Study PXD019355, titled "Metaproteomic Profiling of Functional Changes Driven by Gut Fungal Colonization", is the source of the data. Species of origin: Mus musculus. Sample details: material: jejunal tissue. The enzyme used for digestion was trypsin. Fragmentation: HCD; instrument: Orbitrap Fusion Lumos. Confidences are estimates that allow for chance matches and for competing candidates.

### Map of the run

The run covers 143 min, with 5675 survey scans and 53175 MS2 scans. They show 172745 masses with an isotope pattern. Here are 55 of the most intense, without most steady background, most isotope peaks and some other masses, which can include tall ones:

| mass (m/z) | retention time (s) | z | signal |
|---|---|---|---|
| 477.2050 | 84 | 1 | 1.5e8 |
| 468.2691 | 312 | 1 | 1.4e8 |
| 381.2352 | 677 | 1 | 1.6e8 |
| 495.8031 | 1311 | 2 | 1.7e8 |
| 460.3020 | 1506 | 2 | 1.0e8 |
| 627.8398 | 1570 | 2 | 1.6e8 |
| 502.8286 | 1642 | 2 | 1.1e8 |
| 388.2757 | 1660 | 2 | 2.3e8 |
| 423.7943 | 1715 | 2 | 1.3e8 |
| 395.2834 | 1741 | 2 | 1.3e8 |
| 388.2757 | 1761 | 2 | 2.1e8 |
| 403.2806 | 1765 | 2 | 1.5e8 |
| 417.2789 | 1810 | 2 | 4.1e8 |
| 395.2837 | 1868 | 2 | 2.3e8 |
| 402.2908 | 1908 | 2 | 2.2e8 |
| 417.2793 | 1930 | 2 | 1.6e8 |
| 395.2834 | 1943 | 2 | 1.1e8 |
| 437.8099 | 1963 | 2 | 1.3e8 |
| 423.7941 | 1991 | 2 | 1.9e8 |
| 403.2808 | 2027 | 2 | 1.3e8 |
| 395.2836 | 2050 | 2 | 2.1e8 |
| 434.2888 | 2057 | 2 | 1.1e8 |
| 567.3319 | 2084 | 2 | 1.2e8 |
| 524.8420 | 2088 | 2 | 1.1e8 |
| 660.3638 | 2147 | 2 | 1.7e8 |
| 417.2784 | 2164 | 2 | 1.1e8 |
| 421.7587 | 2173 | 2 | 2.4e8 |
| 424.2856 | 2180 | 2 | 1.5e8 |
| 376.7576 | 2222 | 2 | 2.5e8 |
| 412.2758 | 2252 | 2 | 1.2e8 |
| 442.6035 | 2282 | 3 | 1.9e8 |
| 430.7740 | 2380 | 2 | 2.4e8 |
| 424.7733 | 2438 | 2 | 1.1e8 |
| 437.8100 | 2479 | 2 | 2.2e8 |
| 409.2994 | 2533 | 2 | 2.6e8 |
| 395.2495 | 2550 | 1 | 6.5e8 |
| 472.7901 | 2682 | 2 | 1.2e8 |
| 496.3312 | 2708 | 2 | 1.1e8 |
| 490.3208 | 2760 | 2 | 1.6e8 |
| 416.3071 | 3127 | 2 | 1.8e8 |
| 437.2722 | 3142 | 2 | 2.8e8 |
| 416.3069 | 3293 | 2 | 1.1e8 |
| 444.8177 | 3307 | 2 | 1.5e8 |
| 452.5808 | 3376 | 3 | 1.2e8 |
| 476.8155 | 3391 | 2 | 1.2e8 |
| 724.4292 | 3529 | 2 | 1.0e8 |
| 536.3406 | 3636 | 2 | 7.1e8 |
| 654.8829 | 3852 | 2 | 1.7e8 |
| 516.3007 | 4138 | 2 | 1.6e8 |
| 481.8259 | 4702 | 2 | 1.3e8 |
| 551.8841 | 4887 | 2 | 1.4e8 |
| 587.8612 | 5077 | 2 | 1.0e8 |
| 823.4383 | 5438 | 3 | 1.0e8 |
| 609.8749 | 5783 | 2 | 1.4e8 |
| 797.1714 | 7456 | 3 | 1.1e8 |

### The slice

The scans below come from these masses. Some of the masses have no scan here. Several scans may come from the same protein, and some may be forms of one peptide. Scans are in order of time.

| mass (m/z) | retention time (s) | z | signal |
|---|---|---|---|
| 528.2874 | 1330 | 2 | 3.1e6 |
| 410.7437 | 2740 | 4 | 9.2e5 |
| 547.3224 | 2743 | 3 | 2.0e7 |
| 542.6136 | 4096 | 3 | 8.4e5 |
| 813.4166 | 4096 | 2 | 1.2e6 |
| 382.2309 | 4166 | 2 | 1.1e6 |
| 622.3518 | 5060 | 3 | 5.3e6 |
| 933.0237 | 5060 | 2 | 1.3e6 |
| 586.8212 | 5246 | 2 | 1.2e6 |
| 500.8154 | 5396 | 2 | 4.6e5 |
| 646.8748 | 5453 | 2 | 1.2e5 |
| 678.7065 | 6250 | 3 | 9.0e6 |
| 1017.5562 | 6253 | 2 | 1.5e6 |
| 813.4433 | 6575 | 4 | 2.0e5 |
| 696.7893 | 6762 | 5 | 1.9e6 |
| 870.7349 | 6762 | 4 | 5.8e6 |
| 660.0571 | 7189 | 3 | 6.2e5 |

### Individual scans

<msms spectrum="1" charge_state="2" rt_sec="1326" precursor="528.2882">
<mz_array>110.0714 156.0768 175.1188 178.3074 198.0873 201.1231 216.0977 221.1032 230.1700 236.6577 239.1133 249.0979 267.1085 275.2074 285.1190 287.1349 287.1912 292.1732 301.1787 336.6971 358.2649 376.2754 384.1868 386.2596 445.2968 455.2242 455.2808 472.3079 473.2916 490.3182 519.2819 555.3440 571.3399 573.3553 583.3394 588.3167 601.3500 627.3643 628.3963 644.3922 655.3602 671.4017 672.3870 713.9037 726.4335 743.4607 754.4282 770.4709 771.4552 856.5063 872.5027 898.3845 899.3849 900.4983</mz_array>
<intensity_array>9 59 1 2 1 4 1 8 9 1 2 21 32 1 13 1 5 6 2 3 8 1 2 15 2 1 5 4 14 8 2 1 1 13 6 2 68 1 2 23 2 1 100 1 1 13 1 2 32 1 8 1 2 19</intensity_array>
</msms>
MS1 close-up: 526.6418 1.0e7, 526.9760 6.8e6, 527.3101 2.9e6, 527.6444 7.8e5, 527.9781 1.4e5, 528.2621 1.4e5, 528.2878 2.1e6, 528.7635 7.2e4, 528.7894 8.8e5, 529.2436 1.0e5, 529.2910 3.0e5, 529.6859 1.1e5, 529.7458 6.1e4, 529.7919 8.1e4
Suggested sequence: (tmt)-GVSQAVEH
Posterior probability: 99%
Could also be: none in contention
Peak identities: Imm-H at 110.0714; y1 at 156.0768; int. SQ-18 at 198.0873; int. SQ at 216.0977; intact tag at 230.1700; y2-18 at 267.1085; y2 at 285.1190; int. SQA at 287.1349; b1 at 287.1912; a2 at 358.2649; y3 at 384.1868; b2 at 386.2596; a3 at 445.2968; y4 at 455.2242; b3-18 at 455.2808; b3 at 473.2916; parent-18^2+ at 519.2819; a4 at 573.3553; b4-18 at 583.3394; b4 at 601.3500; a5 at 644.3922; b5-17 at 655.3602; b5 at 672.3870; a6 at 743.4607; b6-17 at 754.4282; b6 at 771.4552; a7 at 872.5027; b7 at 900.4983

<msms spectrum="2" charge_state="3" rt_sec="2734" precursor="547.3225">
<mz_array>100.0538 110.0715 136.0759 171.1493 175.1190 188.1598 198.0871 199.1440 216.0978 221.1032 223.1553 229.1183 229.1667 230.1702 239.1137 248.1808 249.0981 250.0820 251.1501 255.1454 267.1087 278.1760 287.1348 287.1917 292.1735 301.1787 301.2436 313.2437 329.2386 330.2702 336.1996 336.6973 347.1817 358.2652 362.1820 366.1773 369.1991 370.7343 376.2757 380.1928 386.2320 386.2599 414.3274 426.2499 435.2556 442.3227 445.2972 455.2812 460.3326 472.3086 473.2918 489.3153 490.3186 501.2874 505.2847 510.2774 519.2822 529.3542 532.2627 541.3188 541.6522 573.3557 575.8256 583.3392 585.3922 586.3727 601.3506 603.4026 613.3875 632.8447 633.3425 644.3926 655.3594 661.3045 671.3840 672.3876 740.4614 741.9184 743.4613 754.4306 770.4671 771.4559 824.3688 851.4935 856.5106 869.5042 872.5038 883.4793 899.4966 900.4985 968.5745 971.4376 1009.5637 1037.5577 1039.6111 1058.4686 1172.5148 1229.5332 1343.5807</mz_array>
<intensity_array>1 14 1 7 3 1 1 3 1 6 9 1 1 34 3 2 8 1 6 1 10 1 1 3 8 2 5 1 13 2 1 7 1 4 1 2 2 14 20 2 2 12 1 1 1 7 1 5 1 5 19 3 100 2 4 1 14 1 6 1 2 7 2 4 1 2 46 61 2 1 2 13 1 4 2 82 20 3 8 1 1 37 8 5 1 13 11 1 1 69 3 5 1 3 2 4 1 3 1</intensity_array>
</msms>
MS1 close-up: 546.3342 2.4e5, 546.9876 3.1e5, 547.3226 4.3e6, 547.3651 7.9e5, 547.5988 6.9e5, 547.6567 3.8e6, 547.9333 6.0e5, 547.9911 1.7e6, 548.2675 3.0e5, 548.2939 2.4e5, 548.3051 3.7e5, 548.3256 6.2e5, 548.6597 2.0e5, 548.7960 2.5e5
Against scan 1, this peptide measures about 584.38 Da heavier. Shared peaks include scan 1's b1, b2, b3, b4, b5, b6 and b7. Moved by the same mass: scan 1's y1 to 740.4614 (y4 here), y2 to 869.5042 (y5 here), y3 to 968.5745 (y6 here), y4 to 1039.6111 (y7 here).
Suggested sequence: (tmt)-GVSQAVEHINK(tmt)
Posterior probability: 99%
Could also be: none in contention
Peak identities: Imm-H at 110.0715; int. SQ-18 at 198.0871; int. SQ at 216.0978; int. HI-28 at 223.1553; int. VE at 229.1183; intact tag at 230.1702; int. EH-28 at 239.1137; int. EH-18 at 249.0981; int. HI at 251.1501; int. EH at 267.1087; int. SQA at 287.1348; b1 at 287.1917; a2 at 358.2652; int. EHI-18 at 362.1820; int. VEH at 366.1773; y4^2+ at 370.7343; y1 at 376.2757; int. EHI at 380.1928; b2 at 386.2599; y5-18^2+ at 426.2499; y5^2+ at 435.2556; a3 at 445.2972; b3-18 at 455.2812; y2-18 at 472.3086; b3 at 473.2918; y2 at 490.3186; b8-18^2+ at 510.2774; b8^2+ at 519.2822; parent-18^3+ at 541.3188; parent-17^3+ at 541.6522; a4 at 573.3557; b9^2+ at 575.8256; b4-18 at 583.3392; y3-18 at 585.3922; y3-17 at 586.3727; b4 at 601.3506; y3 at 603.4026; b10^2+ at 632.8447; b10^2+ 13C at 633.3425; a5 at 644.3926; b5-17 at 655.3594; b5 at 672.3876; y4 at 740.4614; a6 at 743.4613; b6-17 at 754.4306; b6 at 771.4559; y5-18 at 851.4935; y5 at 869.5042; a7 at 872.5038; b7-17 at 883.4793; b7 at 900.4985; y6 at 968.5745; a8 at 1009.5637; b8 at 1037.5577; y7 at 1039.6111

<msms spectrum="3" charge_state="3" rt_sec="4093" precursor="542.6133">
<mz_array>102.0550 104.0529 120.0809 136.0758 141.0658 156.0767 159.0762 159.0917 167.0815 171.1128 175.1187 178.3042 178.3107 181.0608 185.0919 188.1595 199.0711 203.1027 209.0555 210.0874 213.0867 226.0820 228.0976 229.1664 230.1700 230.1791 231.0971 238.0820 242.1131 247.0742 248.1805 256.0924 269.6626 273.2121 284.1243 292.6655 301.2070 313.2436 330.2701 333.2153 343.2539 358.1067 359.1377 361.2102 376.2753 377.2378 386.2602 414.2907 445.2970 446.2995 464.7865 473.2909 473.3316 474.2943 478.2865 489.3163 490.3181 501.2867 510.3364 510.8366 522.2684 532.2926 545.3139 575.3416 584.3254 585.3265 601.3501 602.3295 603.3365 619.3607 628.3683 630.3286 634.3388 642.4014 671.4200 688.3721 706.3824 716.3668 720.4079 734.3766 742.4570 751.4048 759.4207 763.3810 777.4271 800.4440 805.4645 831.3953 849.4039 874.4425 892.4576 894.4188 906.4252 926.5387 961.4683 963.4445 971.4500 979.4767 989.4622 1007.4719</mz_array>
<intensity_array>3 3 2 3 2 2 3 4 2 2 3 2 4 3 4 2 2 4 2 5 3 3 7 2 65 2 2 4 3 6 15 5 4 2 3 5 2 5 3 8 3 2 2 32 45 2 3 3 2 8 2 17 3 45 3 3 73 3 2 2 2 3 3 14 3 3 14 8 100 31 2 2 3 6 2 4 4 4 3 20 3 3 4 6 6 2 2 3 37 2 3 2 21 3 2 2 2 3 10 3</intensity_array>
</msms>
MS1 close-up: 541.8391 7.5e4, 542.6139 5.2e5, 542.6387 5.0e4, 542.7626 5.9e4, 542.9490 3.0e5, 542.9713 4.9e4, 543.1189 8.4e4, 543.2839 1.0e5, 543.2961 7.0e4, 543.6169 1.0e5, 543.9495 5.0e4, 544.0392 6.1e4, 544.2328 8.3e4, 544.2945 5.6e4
Suggested sequence: (tmt)-MIEMDGTENK(tmt)
Posterior probability: 99%
Could also be: none in contention
Peak identities: Imm-E at 102.0550; Imm-M at 104.0529; int. GT-18 at 141.0658; int. GT at 159.0762; int. TE-28 at 203.1027; int. TE-18 at 213.0867; intact tag at 230.1700; int. TE at 231.0971; int. MD at 247.0742; a1 at 333.2153; b1 at 361.2102; y1 at 376.2753; a2 at 446.2995; y2-17 at 473.2909; b2 at 474.2943; y2 at 490.3181; a3 at 575.3416; b3-18 at 585.3265; y3-18 at 601.3501; y3-17 at 602.3295; b3 at 603.3365; y3 at 619.3607; a4 at 706.3824; b4-18 at 716.3668; y4 at 720.4079; b4 at 734.3766; y5-18 at 759.4207; y5 at 777.4271; b5-18 at 831.3953; b5 at 849.4039; y6-18 at 874.4425; y6 at 892.4576; b6 at 906.4252; a7 at 979.4767; b7-18 at 989.4622; b7 at 1007.4719

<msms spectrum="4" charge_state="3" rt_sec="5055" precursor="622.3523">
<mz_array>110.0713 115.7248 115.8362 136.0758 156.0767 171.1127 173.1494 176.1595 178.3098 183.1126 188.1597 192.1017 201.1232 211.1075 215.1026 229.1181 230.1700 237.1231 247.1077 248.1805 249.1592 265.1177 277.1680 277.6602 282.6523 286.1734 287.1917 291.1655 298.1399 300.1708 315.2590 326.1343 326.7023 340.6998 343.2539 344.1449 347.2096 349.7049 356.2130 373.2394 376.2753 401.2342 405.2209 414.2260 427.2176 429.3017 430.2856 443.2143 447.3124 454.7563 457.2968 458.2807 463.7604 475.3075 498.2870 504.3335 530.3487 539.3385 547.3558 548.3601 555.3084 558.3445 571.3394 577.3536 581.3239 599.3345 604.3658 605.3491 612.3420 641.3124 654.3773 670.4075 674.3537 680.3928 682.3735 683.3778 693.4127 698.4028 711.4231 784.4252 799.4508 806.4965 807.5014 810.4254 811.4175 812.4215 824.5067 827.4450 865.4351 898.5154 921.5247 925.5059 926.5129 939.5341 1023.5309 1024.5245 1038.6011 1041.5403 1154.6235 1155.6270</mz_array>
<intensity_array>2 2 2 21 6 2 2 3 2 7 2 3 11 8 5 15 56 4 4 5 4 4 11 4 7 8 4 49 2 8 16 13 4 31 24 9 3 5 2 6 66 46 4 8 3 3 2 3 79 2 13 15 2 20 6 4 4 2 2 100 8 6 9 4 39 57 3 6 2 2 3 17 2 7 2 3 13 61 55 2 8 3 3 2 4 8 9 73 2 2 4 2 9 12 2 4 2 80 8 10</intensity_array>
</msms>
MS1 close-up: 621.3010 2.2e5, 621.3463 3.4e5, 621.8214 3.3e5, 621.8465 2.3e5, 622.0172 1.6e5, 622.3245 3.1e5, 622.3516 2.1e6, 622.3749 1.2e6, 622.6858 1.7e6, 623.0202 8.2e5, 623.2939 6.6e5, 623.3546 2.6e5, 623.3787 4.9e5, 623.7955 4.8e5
Suggested sequence: (tmt)-GNPTVEVDLYTAK(tmt)
Posterior probability: 99%
Could also be: none in contention
Peak identities: Imm-Y at 136.0758; int. TV-18 at 183.1126; int. TV at 201.1232; int. VE-18 at 211.1075; int. VD at 215.1026; int. VE at 229.1181; intact tag at 230.1700; int. YT-28 at 237.1231; int. YT-18 at 247.1077; int. YT at 265.1177; b1 at 287.1917; int. EVD-18 at 326.1343; int. EVD at 344.1449; y4-18^2+ at 347.2096; y4^2+ at 356.2130; a2 at 373.2394; y1 at 376.2753; b2 at 401.2342; int. PTVE at 427.2176; y2-18 at 429.3017; y2-17 at 430.2856; int. VEVD at 443.2143; y2 at 447.3124; b3 at 498.2870; y3-18 at 530.3487; y3 at 548.3601; a4 at 571.3394; b4-18 at 581.3239; b4 at 599.3345; int. PTVEVD at 641.3124; a5 at 670.4075; b5-18 at 680.3928; y4-18 at 693.4127; b5 at 698.4028; y4 at 711.4231; a6 at 799.4508; y5-18 at 806.4965; b6-17 at 810.4254; y5 at 824.5067; b6 at 827.4450; a7 at 898.5154; y6-18 at 921.5247; b7 at 926.5129; y6 at 939.5341; b8-18 at 1023.5309; y7 at 1038.6011; b8 at 1041.5403; b9 at 1154.6235; b9 13C at 1155.6270

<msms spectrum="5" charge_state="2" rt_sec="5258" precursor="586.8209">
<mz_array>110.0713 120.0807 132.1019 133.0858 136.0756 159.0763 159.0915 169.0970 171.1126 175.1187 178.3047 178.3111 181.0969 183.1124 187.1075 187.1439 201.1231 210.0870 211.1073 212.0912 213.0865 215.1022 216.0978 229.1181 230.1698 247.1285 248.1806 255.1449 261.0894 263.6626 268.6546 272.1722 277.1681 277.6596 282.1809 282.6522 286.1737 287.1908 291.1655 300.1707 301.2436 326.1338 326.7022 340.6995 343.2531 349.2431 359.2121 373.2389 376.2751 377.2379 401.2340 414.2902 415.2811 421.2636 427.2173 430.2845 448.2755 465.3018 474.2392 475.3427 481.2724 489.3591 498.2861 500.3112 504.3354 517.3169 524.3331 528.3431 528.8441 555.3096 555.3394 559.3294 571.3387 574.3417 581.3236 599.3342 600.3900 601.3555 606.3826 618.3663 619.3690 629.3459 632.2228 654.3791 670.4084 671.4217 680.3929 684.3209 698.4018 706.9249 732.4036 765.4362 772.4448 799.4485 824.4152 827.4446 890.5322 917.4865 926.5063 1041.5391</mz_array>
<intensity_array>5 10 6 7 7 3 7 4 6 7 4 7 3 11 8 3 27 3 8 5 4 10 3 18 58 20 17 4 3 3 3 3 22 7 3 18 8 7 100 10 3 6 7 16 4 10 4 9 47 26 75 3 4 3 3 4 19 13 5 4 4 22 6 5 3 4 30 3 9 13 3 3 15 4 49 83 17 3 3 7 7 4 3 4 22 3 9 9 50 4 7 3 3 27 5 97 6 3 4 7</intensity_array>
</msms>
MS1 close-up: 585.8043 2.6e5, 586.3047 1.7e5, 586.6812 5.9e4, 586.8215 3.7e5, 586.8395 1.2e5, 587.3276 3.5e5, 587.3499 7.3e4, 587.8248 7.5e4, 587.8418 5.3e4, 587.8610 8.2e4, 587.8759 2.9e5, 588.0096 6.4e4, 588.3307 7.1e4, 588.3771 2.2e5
Compared with scan 4, the neutral mass is about 692.41 Da lighter. Recurring here: that scan's b1, b2, b3, b4, b5, b6, b7 and b8. Moved by the same mass: that scan's y5 to 132.1019 (y1 here), y6 to 247.1285 (y2 here).
Suggested sequence: (tmt)-GNPTVEVDL
Posterior probability: 99%
Could also be: none in contention
Peak identities: y1 at 132.1019; y2-18 at 229.1181; intact tag at 230.1698; y2 at 247.1285; b1 at 287.1908; a2 at 373.2389; b2 at 401.2340; int. PTVE at 427.2173; b3 at 498.2861; a4 at 571.3387; b4-18 at 581.3236; b4 at 599.3342; a5 at 670.4084; b5-18 at 680.3929; b5 at 698.4018; a6 at 799.4485; b6 at 827.4446; b7 at 926.5063; b8 at 1041.5391

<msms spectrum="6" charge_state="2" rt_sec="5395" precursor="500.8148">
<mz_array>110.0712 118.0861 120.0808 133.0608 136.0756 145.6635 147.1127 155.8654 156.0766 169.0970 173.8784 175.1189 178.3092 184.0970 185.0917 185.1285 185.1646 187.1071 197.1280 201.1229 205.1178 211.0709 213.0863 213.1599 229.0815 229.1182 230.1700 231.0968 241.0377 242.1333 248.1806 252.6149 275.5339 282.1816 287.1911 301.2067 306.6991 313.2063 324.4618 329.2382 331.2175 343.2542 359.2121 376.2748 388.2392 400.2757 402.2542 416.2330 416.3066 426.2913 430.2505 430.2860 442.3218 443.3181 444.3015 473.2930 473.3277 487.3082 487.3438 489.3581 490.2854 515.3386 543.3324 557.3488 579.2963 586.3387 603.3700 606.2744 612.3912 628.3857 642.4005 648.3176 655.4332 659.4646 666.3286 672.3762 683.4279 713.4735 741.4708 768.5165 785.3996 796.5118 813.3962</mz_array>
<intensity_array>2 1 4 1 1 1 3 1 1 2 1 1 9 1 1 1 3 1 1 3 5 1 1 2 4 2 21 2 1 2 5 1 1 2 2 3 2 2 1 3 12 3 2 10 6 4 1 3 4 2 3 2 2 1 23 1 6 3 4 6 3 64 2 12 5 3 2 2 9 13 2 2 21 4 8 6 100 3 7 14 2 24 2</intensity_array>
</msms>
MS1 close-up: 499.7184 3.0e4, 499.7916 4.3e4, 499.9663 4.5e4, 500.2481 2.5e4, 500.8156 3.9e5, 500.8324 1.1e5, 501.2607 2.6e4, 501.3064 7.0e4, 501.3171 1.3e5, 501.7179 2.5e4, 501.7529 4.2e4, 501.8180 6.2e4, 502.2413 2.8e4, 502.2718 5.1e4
Suggested sequence: (tmt)-TIAPALVS
Posterior probability: 98%
Could also be: none in contention
Peak identities: int. AP at 169.0970; int. IA at 185.1285; int. LV-28 at 185.1646; y2-18 at 187.1071; y2 at 205.1178; int. LV at 213.1599; intact tag at 230.1700; int. IAP at 282.1816; b1 at 331.2175; a2 at 416.3066; b2-18 at 426.2913; b2 at 444.3015; a3 at 487.3438; b3 at 515.3386; b4 at 612.3912; a5 at 655.4332; b5 at 683.4279; a6 at 768.5165; b6 at 796.5118

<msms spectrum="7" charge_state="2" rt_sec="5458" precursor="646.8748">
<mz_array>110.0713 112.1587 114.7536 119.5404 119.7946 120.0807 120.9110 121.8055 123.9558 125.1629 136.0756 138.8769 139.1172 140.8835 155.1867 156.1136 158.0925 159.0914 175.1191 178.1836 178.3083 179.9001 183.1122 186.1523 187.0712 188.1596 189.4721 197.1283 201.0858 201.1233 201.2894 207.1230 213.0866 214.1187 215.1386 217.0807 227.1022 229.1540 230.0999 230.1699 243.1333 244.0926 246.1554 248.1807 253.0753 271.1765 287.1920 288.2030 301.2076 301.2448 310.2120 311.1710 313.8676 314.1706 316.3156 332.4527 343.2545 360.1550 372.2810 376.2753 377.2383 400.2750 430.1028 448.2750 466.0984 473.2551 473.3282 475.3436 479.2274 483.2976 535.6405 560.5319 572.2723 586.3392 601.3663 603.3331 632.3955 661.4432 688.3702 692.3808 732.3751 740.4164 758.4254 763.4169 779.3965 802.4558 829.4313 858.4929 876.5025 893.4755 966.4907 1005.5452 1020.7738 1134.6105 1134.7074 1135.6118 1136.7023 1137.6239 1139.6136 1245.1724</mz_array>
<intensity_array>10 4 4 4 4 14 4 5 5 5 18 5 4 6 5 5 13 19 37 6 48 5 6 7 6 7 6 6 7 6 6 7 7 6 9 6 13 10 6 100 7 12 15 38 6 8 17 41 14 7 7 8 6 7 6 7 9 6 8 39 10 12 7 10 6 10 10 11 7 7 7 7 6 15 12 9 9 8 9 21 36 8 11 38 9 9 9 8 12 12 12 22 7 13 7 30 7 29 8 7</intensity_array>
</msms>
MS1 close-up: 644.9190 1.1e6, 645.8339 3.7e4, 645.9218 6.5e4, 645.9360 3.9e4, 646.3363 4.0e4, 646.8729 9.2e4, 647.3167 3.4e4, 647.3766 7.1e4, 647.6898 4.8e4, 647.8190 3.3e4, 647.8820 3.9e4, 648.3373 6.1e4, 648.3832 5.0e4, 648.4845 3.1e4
Suggested sequence: (tmt)-GIYEALELR
Posterior probability: 99%
Could also be: none in contention
Peak identities: Imm-Y at 136.0756; y1-17 at 158.0925; y1 at 175.1191; intact tag at 230.1699; y2-17 at 271.1765; b1 at 287.1920; y2 at 288.2030; int. EAL at 314.1706; a2 at 372.2810; b2 at 400.2750; y5 at 601.3663; b4 at 692.3808; b5 at 763.4169; b6-18 at 858.4929; b6 at 876.5025; y7 at 893.4755; b7 at 1005.5452

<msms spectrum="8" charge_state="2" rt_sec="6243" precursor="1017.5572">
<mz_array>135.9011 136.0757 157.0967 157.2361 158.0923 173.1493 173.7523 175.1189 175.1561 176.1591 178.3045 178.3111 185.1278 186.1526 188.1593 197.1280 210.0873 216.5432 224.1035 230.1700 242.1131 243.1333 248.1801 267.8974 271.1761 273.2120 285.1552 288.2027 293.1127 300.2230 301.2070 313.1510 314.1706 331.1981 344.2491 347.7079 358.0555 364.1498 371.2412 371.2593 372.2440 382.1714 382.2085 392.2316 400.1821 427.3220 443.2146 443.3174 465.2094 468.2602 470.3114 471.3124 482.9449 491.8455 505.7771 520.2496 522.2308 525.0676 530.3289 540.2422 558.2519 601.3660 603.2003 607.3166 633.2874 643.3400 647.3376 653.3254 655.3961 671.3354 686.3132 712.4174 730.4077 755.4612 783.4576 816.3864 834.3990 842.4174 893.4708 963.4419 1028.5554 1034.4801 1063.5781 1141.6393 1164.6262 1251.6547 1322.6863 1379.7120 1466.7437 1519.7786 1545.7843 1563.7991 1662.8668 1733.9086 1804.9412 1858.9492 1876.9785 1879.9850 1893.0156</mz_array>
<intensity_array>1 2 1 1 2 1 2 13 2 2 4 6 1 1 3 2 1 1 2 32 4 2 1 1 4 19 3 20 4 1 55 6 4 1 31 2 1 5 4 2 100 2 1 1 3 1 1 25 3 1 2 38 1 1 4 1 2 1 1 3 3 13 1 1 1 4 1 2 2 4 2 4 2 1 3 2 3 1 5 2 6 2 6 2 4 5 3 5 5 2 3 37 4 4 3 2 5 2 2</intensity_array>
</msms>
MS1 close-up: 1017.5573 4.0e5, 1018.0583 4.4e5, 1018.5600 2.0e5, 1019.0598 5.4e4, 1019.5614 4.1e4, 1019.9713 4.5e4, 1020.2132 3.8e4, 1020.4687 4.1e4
Relative to scan 7, this peptide measures about 741.36 Da heavier. Shared peaks include that scan's y1, y2, y5 and y7. Shifted by that mass: scan 7's b1 to 1028.5554 (b10 here), b2 to 1141.6393 (b11 here).
Suggested sequence: (tmt)-AAVPSGASTGIYEALELR
Posterior probability: 99%
Could also be: none in contention
Peak identities: Imm-Y at 136.0757; y1-17 at 158.0923; y1 at 175.1189; int. AL at 185.1278; int. VP at 197.1280; int. PSG-18 at 224.1035; intact tag at 230.1700; int. PSG at 242.1131; int. LE at 243.1333; y2-17 at 271.1761; a1 at 273.2120; y2 at 288.2027; int. YE at 293.1127; b1 at 301.2070; int. PSGA at 313.1510; int. EAL at 314.1706; a2 at 344.2491; int. YEA at 364.1498; b2 at 372.2440; int. PSGAS at 400.1821; int. EALE at 443.2146; a3 at 443.3174; b3 at 471.3124; y4 at 530.3289; y5 at 601.3660; b5 at 655.3961; b6 at 712.4174; y6 at 730.4077; a7 at 755.4612; b7 at 783.4576; y7 at 893.4708; b10 at 1028.5554; y9 at 1063.5781; b11 at 1141.6393; y10 at 1164.6262; y11 at 1251.6547; y12 at 1322.6863; y13 at 1379.7120; y14 at 1466.7437; y15-18 at 1545.7843; y15 at 1563.7991; y16 at 1662.8668; y17 at 1733.9086

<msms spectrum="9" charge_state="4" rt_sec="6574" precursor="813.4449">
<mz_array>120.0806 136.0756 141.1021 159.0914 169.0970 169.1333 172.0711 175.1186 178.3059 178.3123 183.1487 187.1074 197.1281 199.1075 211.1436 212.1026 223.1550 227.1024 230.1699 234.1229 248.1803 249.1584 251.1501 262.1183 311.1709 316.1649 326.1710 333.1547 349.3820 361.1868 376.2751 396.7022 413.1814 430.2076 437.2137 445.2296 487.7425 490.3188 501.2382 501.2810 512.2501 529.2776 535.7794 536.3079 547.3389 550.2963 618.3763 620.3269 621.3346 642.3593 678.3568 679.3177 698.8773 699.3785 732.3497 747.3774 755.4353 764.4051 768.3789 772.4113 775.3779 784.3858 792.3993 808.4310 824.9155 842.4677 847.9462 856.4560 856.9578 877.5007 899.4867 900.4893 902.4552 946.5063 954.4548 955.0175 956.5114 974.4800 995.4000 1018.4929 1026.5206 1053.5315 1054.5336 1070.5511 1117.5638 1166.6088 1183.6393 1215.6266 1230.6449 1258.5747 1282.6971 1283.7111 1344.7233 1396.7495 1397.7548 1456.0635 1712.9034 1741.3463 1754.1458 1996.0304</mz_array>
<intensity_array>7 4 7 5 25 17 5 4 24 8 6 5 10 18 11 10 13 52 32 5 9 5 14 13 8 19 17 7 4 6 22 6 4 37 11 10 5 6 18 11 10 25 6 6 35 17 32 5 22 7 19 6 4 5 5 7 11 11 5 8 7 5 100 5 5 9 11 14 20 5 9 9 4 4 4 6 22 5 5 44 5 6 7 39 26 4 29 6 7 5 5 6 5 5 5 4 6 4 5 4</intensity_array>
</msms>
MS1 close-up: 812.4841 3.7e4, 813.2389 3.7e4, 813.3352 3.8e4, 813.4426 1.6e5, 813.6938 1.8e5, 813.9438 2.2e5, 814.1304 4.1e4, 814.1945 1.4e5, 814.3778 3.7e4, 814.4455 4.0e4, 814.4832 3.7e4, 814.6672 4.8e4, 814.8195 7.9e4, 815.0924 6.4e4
Suggested sequence: HIADLAGNPEVILPVPAFNVINGGSHAGNK(tmt)
Posterior probability: 99%
Could also be: none in contention
Peak identities: Imm-F at 120.0806; int. PA-28 at 141.1021; int. PA at 169.0970; int. PV-28 at 169.1333; int. GN at 172.0711; int. LP-28 at 183.1487; int. PV at 197.1281; int. PE-28 at 199.1075; int. LP at 211.1436; int. NP at 212.1026; a2 at 223.1550; int. PE at 227.1024; intact tag at 230.1699; int. FN-28 at 234.1229; b2 at 251.1501; int. FN at 262.1183; b6^2+ at 311.1709; int. PAF at 316.1649; int. PEV at 326.1710; int. AFN at 333.1547; int. FNV at 361.1868; y1 at 376.2751; b8^2+ at 396.7022; int. PAFN at 430.2076; b4 at 437.2137; b9^2+ at 445.2296; y2 at 490.3188; b10-17^2+ at 501.2382; int. PAFNV at 529.2776; y9^2+ at 535.7794; y3 at 547.3389; b5 at 550.2963; y4 at 618.3763; b6 at 621.3346; int. PAFNVI at 642.3593; b7 at 678.3568; y12^2+ at 698.8773; y12^2+ 13C at 699.3785; y5 at 755.4353; a8 at 764.4051; y13^2+ at 772.4113; b8-17 at 775.3779; b8 at 792.3993; y6 at 842.4677; y15-17^2+ at 847.9462; y15^2+ at 856.4560; y15^2+ 13C at 856.9578; y7 at 899.4867; y7 13C at 900.4893; y8 at 956.5114; b10 at 1018.4929; y9-17 at 1053.5315; y9-17 13C at 1054.5336; y9 at 1070.5511; b11 at 1117.5638; y10-17 at 1166.6088; y10 at 1183.6393; b12 at 1230.6449; y11 at 1282.6971; y11 13C at 1283.7111; y12 at 1396.7495; y12 13C at 1397.7548

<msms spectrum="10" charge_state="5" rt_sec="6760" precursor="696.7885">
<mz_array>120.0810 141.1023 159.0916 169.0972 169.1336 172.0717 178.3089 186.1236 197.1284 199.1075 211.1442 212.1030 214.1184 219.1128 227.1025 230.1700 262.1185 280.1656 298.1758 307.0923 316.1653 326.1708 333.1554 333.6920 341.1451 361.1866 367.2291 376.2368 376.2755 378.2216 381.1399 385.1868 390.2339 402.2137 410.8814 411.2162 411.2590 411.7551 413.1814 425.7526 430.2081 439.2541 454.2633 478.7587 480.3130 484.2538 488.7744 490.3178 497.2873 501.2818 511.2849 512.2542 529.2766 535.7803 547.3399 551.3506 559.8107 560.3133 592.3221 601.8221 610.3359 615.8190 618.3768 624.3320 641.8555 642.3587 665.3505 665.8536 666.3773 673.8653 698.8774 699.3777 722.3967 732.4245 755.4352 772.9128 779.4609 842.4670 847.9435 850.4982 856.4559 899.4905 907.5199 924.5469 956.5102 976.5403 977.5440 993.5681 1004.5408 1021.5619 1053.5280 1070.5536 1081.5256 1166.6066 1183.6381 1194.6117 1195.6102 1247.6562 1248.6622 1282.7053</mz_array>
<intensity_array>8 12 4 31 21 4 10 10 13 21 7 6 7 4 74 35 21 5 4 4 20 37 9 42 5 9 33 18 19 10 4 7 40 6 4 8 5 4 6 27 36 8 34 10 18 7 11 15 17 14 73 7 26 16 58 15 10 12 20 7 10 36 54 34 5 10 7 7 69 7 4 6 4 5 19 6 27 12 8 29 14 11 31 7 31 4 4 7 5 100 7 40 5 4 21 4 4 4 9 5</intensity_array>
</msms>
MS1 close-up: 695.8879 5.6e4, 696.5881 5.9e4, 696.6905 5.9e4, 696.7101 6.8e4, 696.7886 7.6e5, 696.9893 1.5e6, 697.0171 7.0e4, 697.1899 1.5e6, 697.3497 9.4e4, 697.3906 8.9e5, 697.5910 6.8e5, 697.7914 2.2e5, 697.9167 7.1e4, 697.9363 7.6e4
Relative to scan 9, the neutral mass is about 229.16 Da heavier. Recurring here: that scan's y7, y8, y9, y9^2+, y10, y11, y12^2+ and y15^2+. Shifted by that mass, divided by the ion's charge: scan 9's b2 to 480.3130, b4 to 666.3773, b5 to 779.4609, b6 to 850.4982, b6^2+ to 425.7526.
Suggested sequence: (tmt)-HIADLAGNPEVILPVPAFNVINGGSHAGNK(tmt)
Posterior probability: 99%
Could also be: none in contention
Peak identities: Imm-F at 120.0810; int. PA-28 at 141.1023; int. PA at 169.0972; int. PV-28 at 169.1336; int. GN at 172.0717; int. NV-28 at 186.1236; int. PV at 197.1284; int. PE-28 at 199.1075; int. LP at 211.1442; int. NP at 212.1030; int. NV at 214.1184; int. AF at 219.1128; int. PE at 227.1025; intact tag at 230.1700; int. FN at 262.1185; int. PAF at 316.1653; int. PEV at 326.1708; int. AFN at 333.1554; b4^2+ at 333.6920; int. NPE at 341.1451; int. FNV at 361.1866; b1 at 367.2291; y1 at 376.2755; y5^2+ at 378.2216; b5^2+ at 390.2339; b6^2+ at 425.7526; int. PAFN at 430.2081; int. PEVI at 439.2541; b7^2+ at 454.2633; y8^2+ at 478.7587; b2 at 480.3130; y2 at 490.3178; b8^2+ at 511.2849; int. PAFNV at 529.2766; y9^2+ at 535.7803; y3 at 547.3399; b3 at 551.3506; b9^2+ at 559.8107; b9^2+ 13C at 560.3133; y10^2+ at 592.3221; b10-17^2+ at 615.8190; y4 at 618.3768; b10^2+ at 624.3320; y11^2+ at 641.8555; int. PAFNVI at 642.3587; b11-17^2+ at 665.3505; b11-17^2+ 13C at 665.8536; b4 at 666.3773; b11^2+ at 673.8653; y12^2+ at 698.8774; y12^2+ 13C at 699.3777; y5 at 755.4352; b5 at 779.4609; y6 at 842.4670; y15-17^2+ at 847.9435; b6 at 850.4982; y15^2+ at 856.4559; y7 at 899.4905; b7 at 907.5199; y8 at 956.5102; a8 at 993.5681; b8-17 at 1004.5408; b8 at 1021.5619; y9-17 at 1053.5280; y9 at 1070.5536; y10-17 at 1166.6066; y10 at 1183.6381; b10 at 1247.6562; y11 at 1282.7053

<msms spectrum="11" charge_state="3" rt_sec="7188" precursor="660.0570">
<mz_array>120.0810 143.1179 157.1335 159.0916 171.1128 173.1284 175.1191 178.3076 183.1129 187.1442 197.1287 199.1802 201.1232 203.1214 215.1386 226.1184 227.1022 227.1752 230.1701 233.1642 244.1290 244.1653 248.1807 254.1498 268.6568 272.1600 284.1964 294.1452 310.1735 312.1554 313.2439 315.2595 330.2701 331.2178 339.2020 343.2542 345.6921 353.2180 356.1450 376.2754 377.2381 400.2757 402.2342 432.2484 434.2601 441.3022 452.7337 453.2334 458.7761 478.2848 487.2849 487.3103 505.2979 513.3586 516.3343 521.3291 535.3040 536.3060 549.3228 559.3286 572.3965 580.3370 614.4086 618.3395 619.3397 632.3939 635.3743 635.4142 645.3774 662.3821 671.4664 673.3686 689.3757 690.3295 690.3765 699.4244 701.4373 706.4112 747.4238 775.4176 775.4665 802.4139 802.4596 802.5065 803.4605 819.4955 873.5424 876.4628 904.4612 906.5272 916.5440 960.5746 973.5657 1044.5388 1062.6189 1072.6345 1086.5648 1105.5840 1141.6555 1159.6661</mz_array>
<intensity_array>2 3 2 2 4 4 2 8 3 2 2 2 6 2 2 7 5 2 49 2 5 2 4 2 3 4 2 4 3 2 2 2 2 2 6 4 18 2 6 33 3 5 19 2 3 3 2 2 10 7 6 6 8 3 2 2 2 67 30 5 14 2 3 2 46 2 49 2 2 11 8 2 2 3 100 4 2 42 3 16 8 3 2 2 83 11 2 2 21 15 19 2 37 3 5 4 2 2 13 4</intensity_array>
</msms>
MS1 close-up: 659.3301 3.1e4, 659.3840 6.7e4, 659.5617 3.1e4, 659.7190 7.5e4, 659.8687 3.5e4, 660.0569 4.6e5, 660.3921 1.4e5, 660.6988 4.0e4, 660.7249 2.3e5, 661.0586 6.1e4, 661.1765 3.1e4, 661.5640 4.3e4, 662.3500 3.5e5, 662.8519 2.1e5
Suggested sequence: (tmt)-FGANAILGVSLAVC(cam)K(tmt)
Posterior probability: 99%
Could also be: none in contention
Peak identities: Imm-F at 120.0810; int. LG-28 at 143.1179; int. LG at 171.1128; int. SL-28 at 173.1284; int. SL-18 at 183.1129; int. IL-28 at 199.1802; int. SL at 201.1232; int. GVS-18 at 226.1184; int. IL at 227.1752; intact tag at 230.1701; int. GVS at 244.1290; int. SLA-18 at 254.1498; y2^2+ at 268.6568; int. SLA at 272.1600; int. ILG at 284.1964; y1 at 376.2754; b1 at 377.2381; b2 at 434.2601; b3-18 at 487.2849; b3 at 505.2979; y2 at 536.3060; b4 at 619.3397; y3 at 635.3743; a5 at 662.3821; b5 at 690.3765; y4 at 706.4112; a6 at 775.4665; b6 at 803.4605; y5 at 819.4955; y6 at 906.5272; b7 at 916.5440; b8 at 973.5657; y8 at 1062.6189; b9 at 1072.6345; b10-18 at 1141.6555; b10 at 1159.6661

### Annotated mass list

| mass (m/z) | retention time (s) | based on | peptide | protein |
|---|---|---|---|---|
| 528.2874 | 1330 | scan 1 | (tmt)-GVSQAVEH | Eno1 |
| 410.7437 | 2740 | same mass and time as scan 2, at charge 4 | (tmt)-GVSQAVEHINK(tmt) | Eno1 |
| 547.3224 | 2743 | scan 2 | (tmt)-GVSQAVEHINK(tmt) | Eno1 |
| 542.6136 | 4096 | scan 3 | (tmt)-MIEMDGTENK(tmt) | Eno1 |
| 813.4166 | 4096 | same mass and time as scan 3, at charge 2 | (tmt)-MIEMDGTENK(tmt) | Eno1 |
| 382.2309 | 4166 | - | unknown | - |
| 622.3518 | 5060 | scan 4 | (tmt)-GNPTVEVDLYTAK(tmt) | Eno1 (or a close relative) |
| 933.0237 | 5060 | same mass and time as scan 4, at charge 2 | (tmt)-GNPTVEVDLYTAK(tmt) | Eno1 (or a close relative) |
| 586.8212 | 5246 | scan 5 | (tmt)-GNPTVEVDL | Eno1 (or a close relative) |
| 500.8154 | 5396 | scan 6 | (tmt)-TIAPALVS | Eno1 |
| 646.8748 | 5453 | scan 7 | (tmt)-GIYEALELR | Eno1 (or a close relative) |
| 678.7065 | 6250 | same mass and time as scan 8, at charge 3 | (tmt)-AAVPSGASTGIYEALELR | Eno1 (or a close relative) |
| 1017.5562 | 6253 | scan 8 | (tmt)-AAVPSGASTGIYEALELR | Eno1 (or a close relative) |
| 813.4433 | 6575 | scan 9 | HIADLAGNPEVILPVPAFNVINGGSHAGNK(tmt) | Eno1 |
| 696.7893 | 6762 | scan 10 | (tmt)-HIADLAGNPEVILPVPAFNVINGGSHAGNK(tmt) | Eno1 |
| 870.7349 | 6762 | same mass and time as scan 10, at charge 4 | (tmt)-HIADLAGNPEVILPVPAFNVINGGSHAGNK(tmt) | Eno1 |
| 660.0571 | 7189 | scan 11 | (tmt)-FGANAILGVSLAVC(cam)K(tmt) | Eno1 (or a close relative) |

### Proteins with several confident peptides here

- Scans 1, 2, 3, 4, 5, 6, 7, 8, 9, 10 and 11: 10 peptides of Alpha-enolase (Eno1, P17182). These scans cover residues 16-28, 33-50, 61-79, 94-103, 106-120 and 133-162 of its 434 residues. 5 of the peptides could also come from a close relative.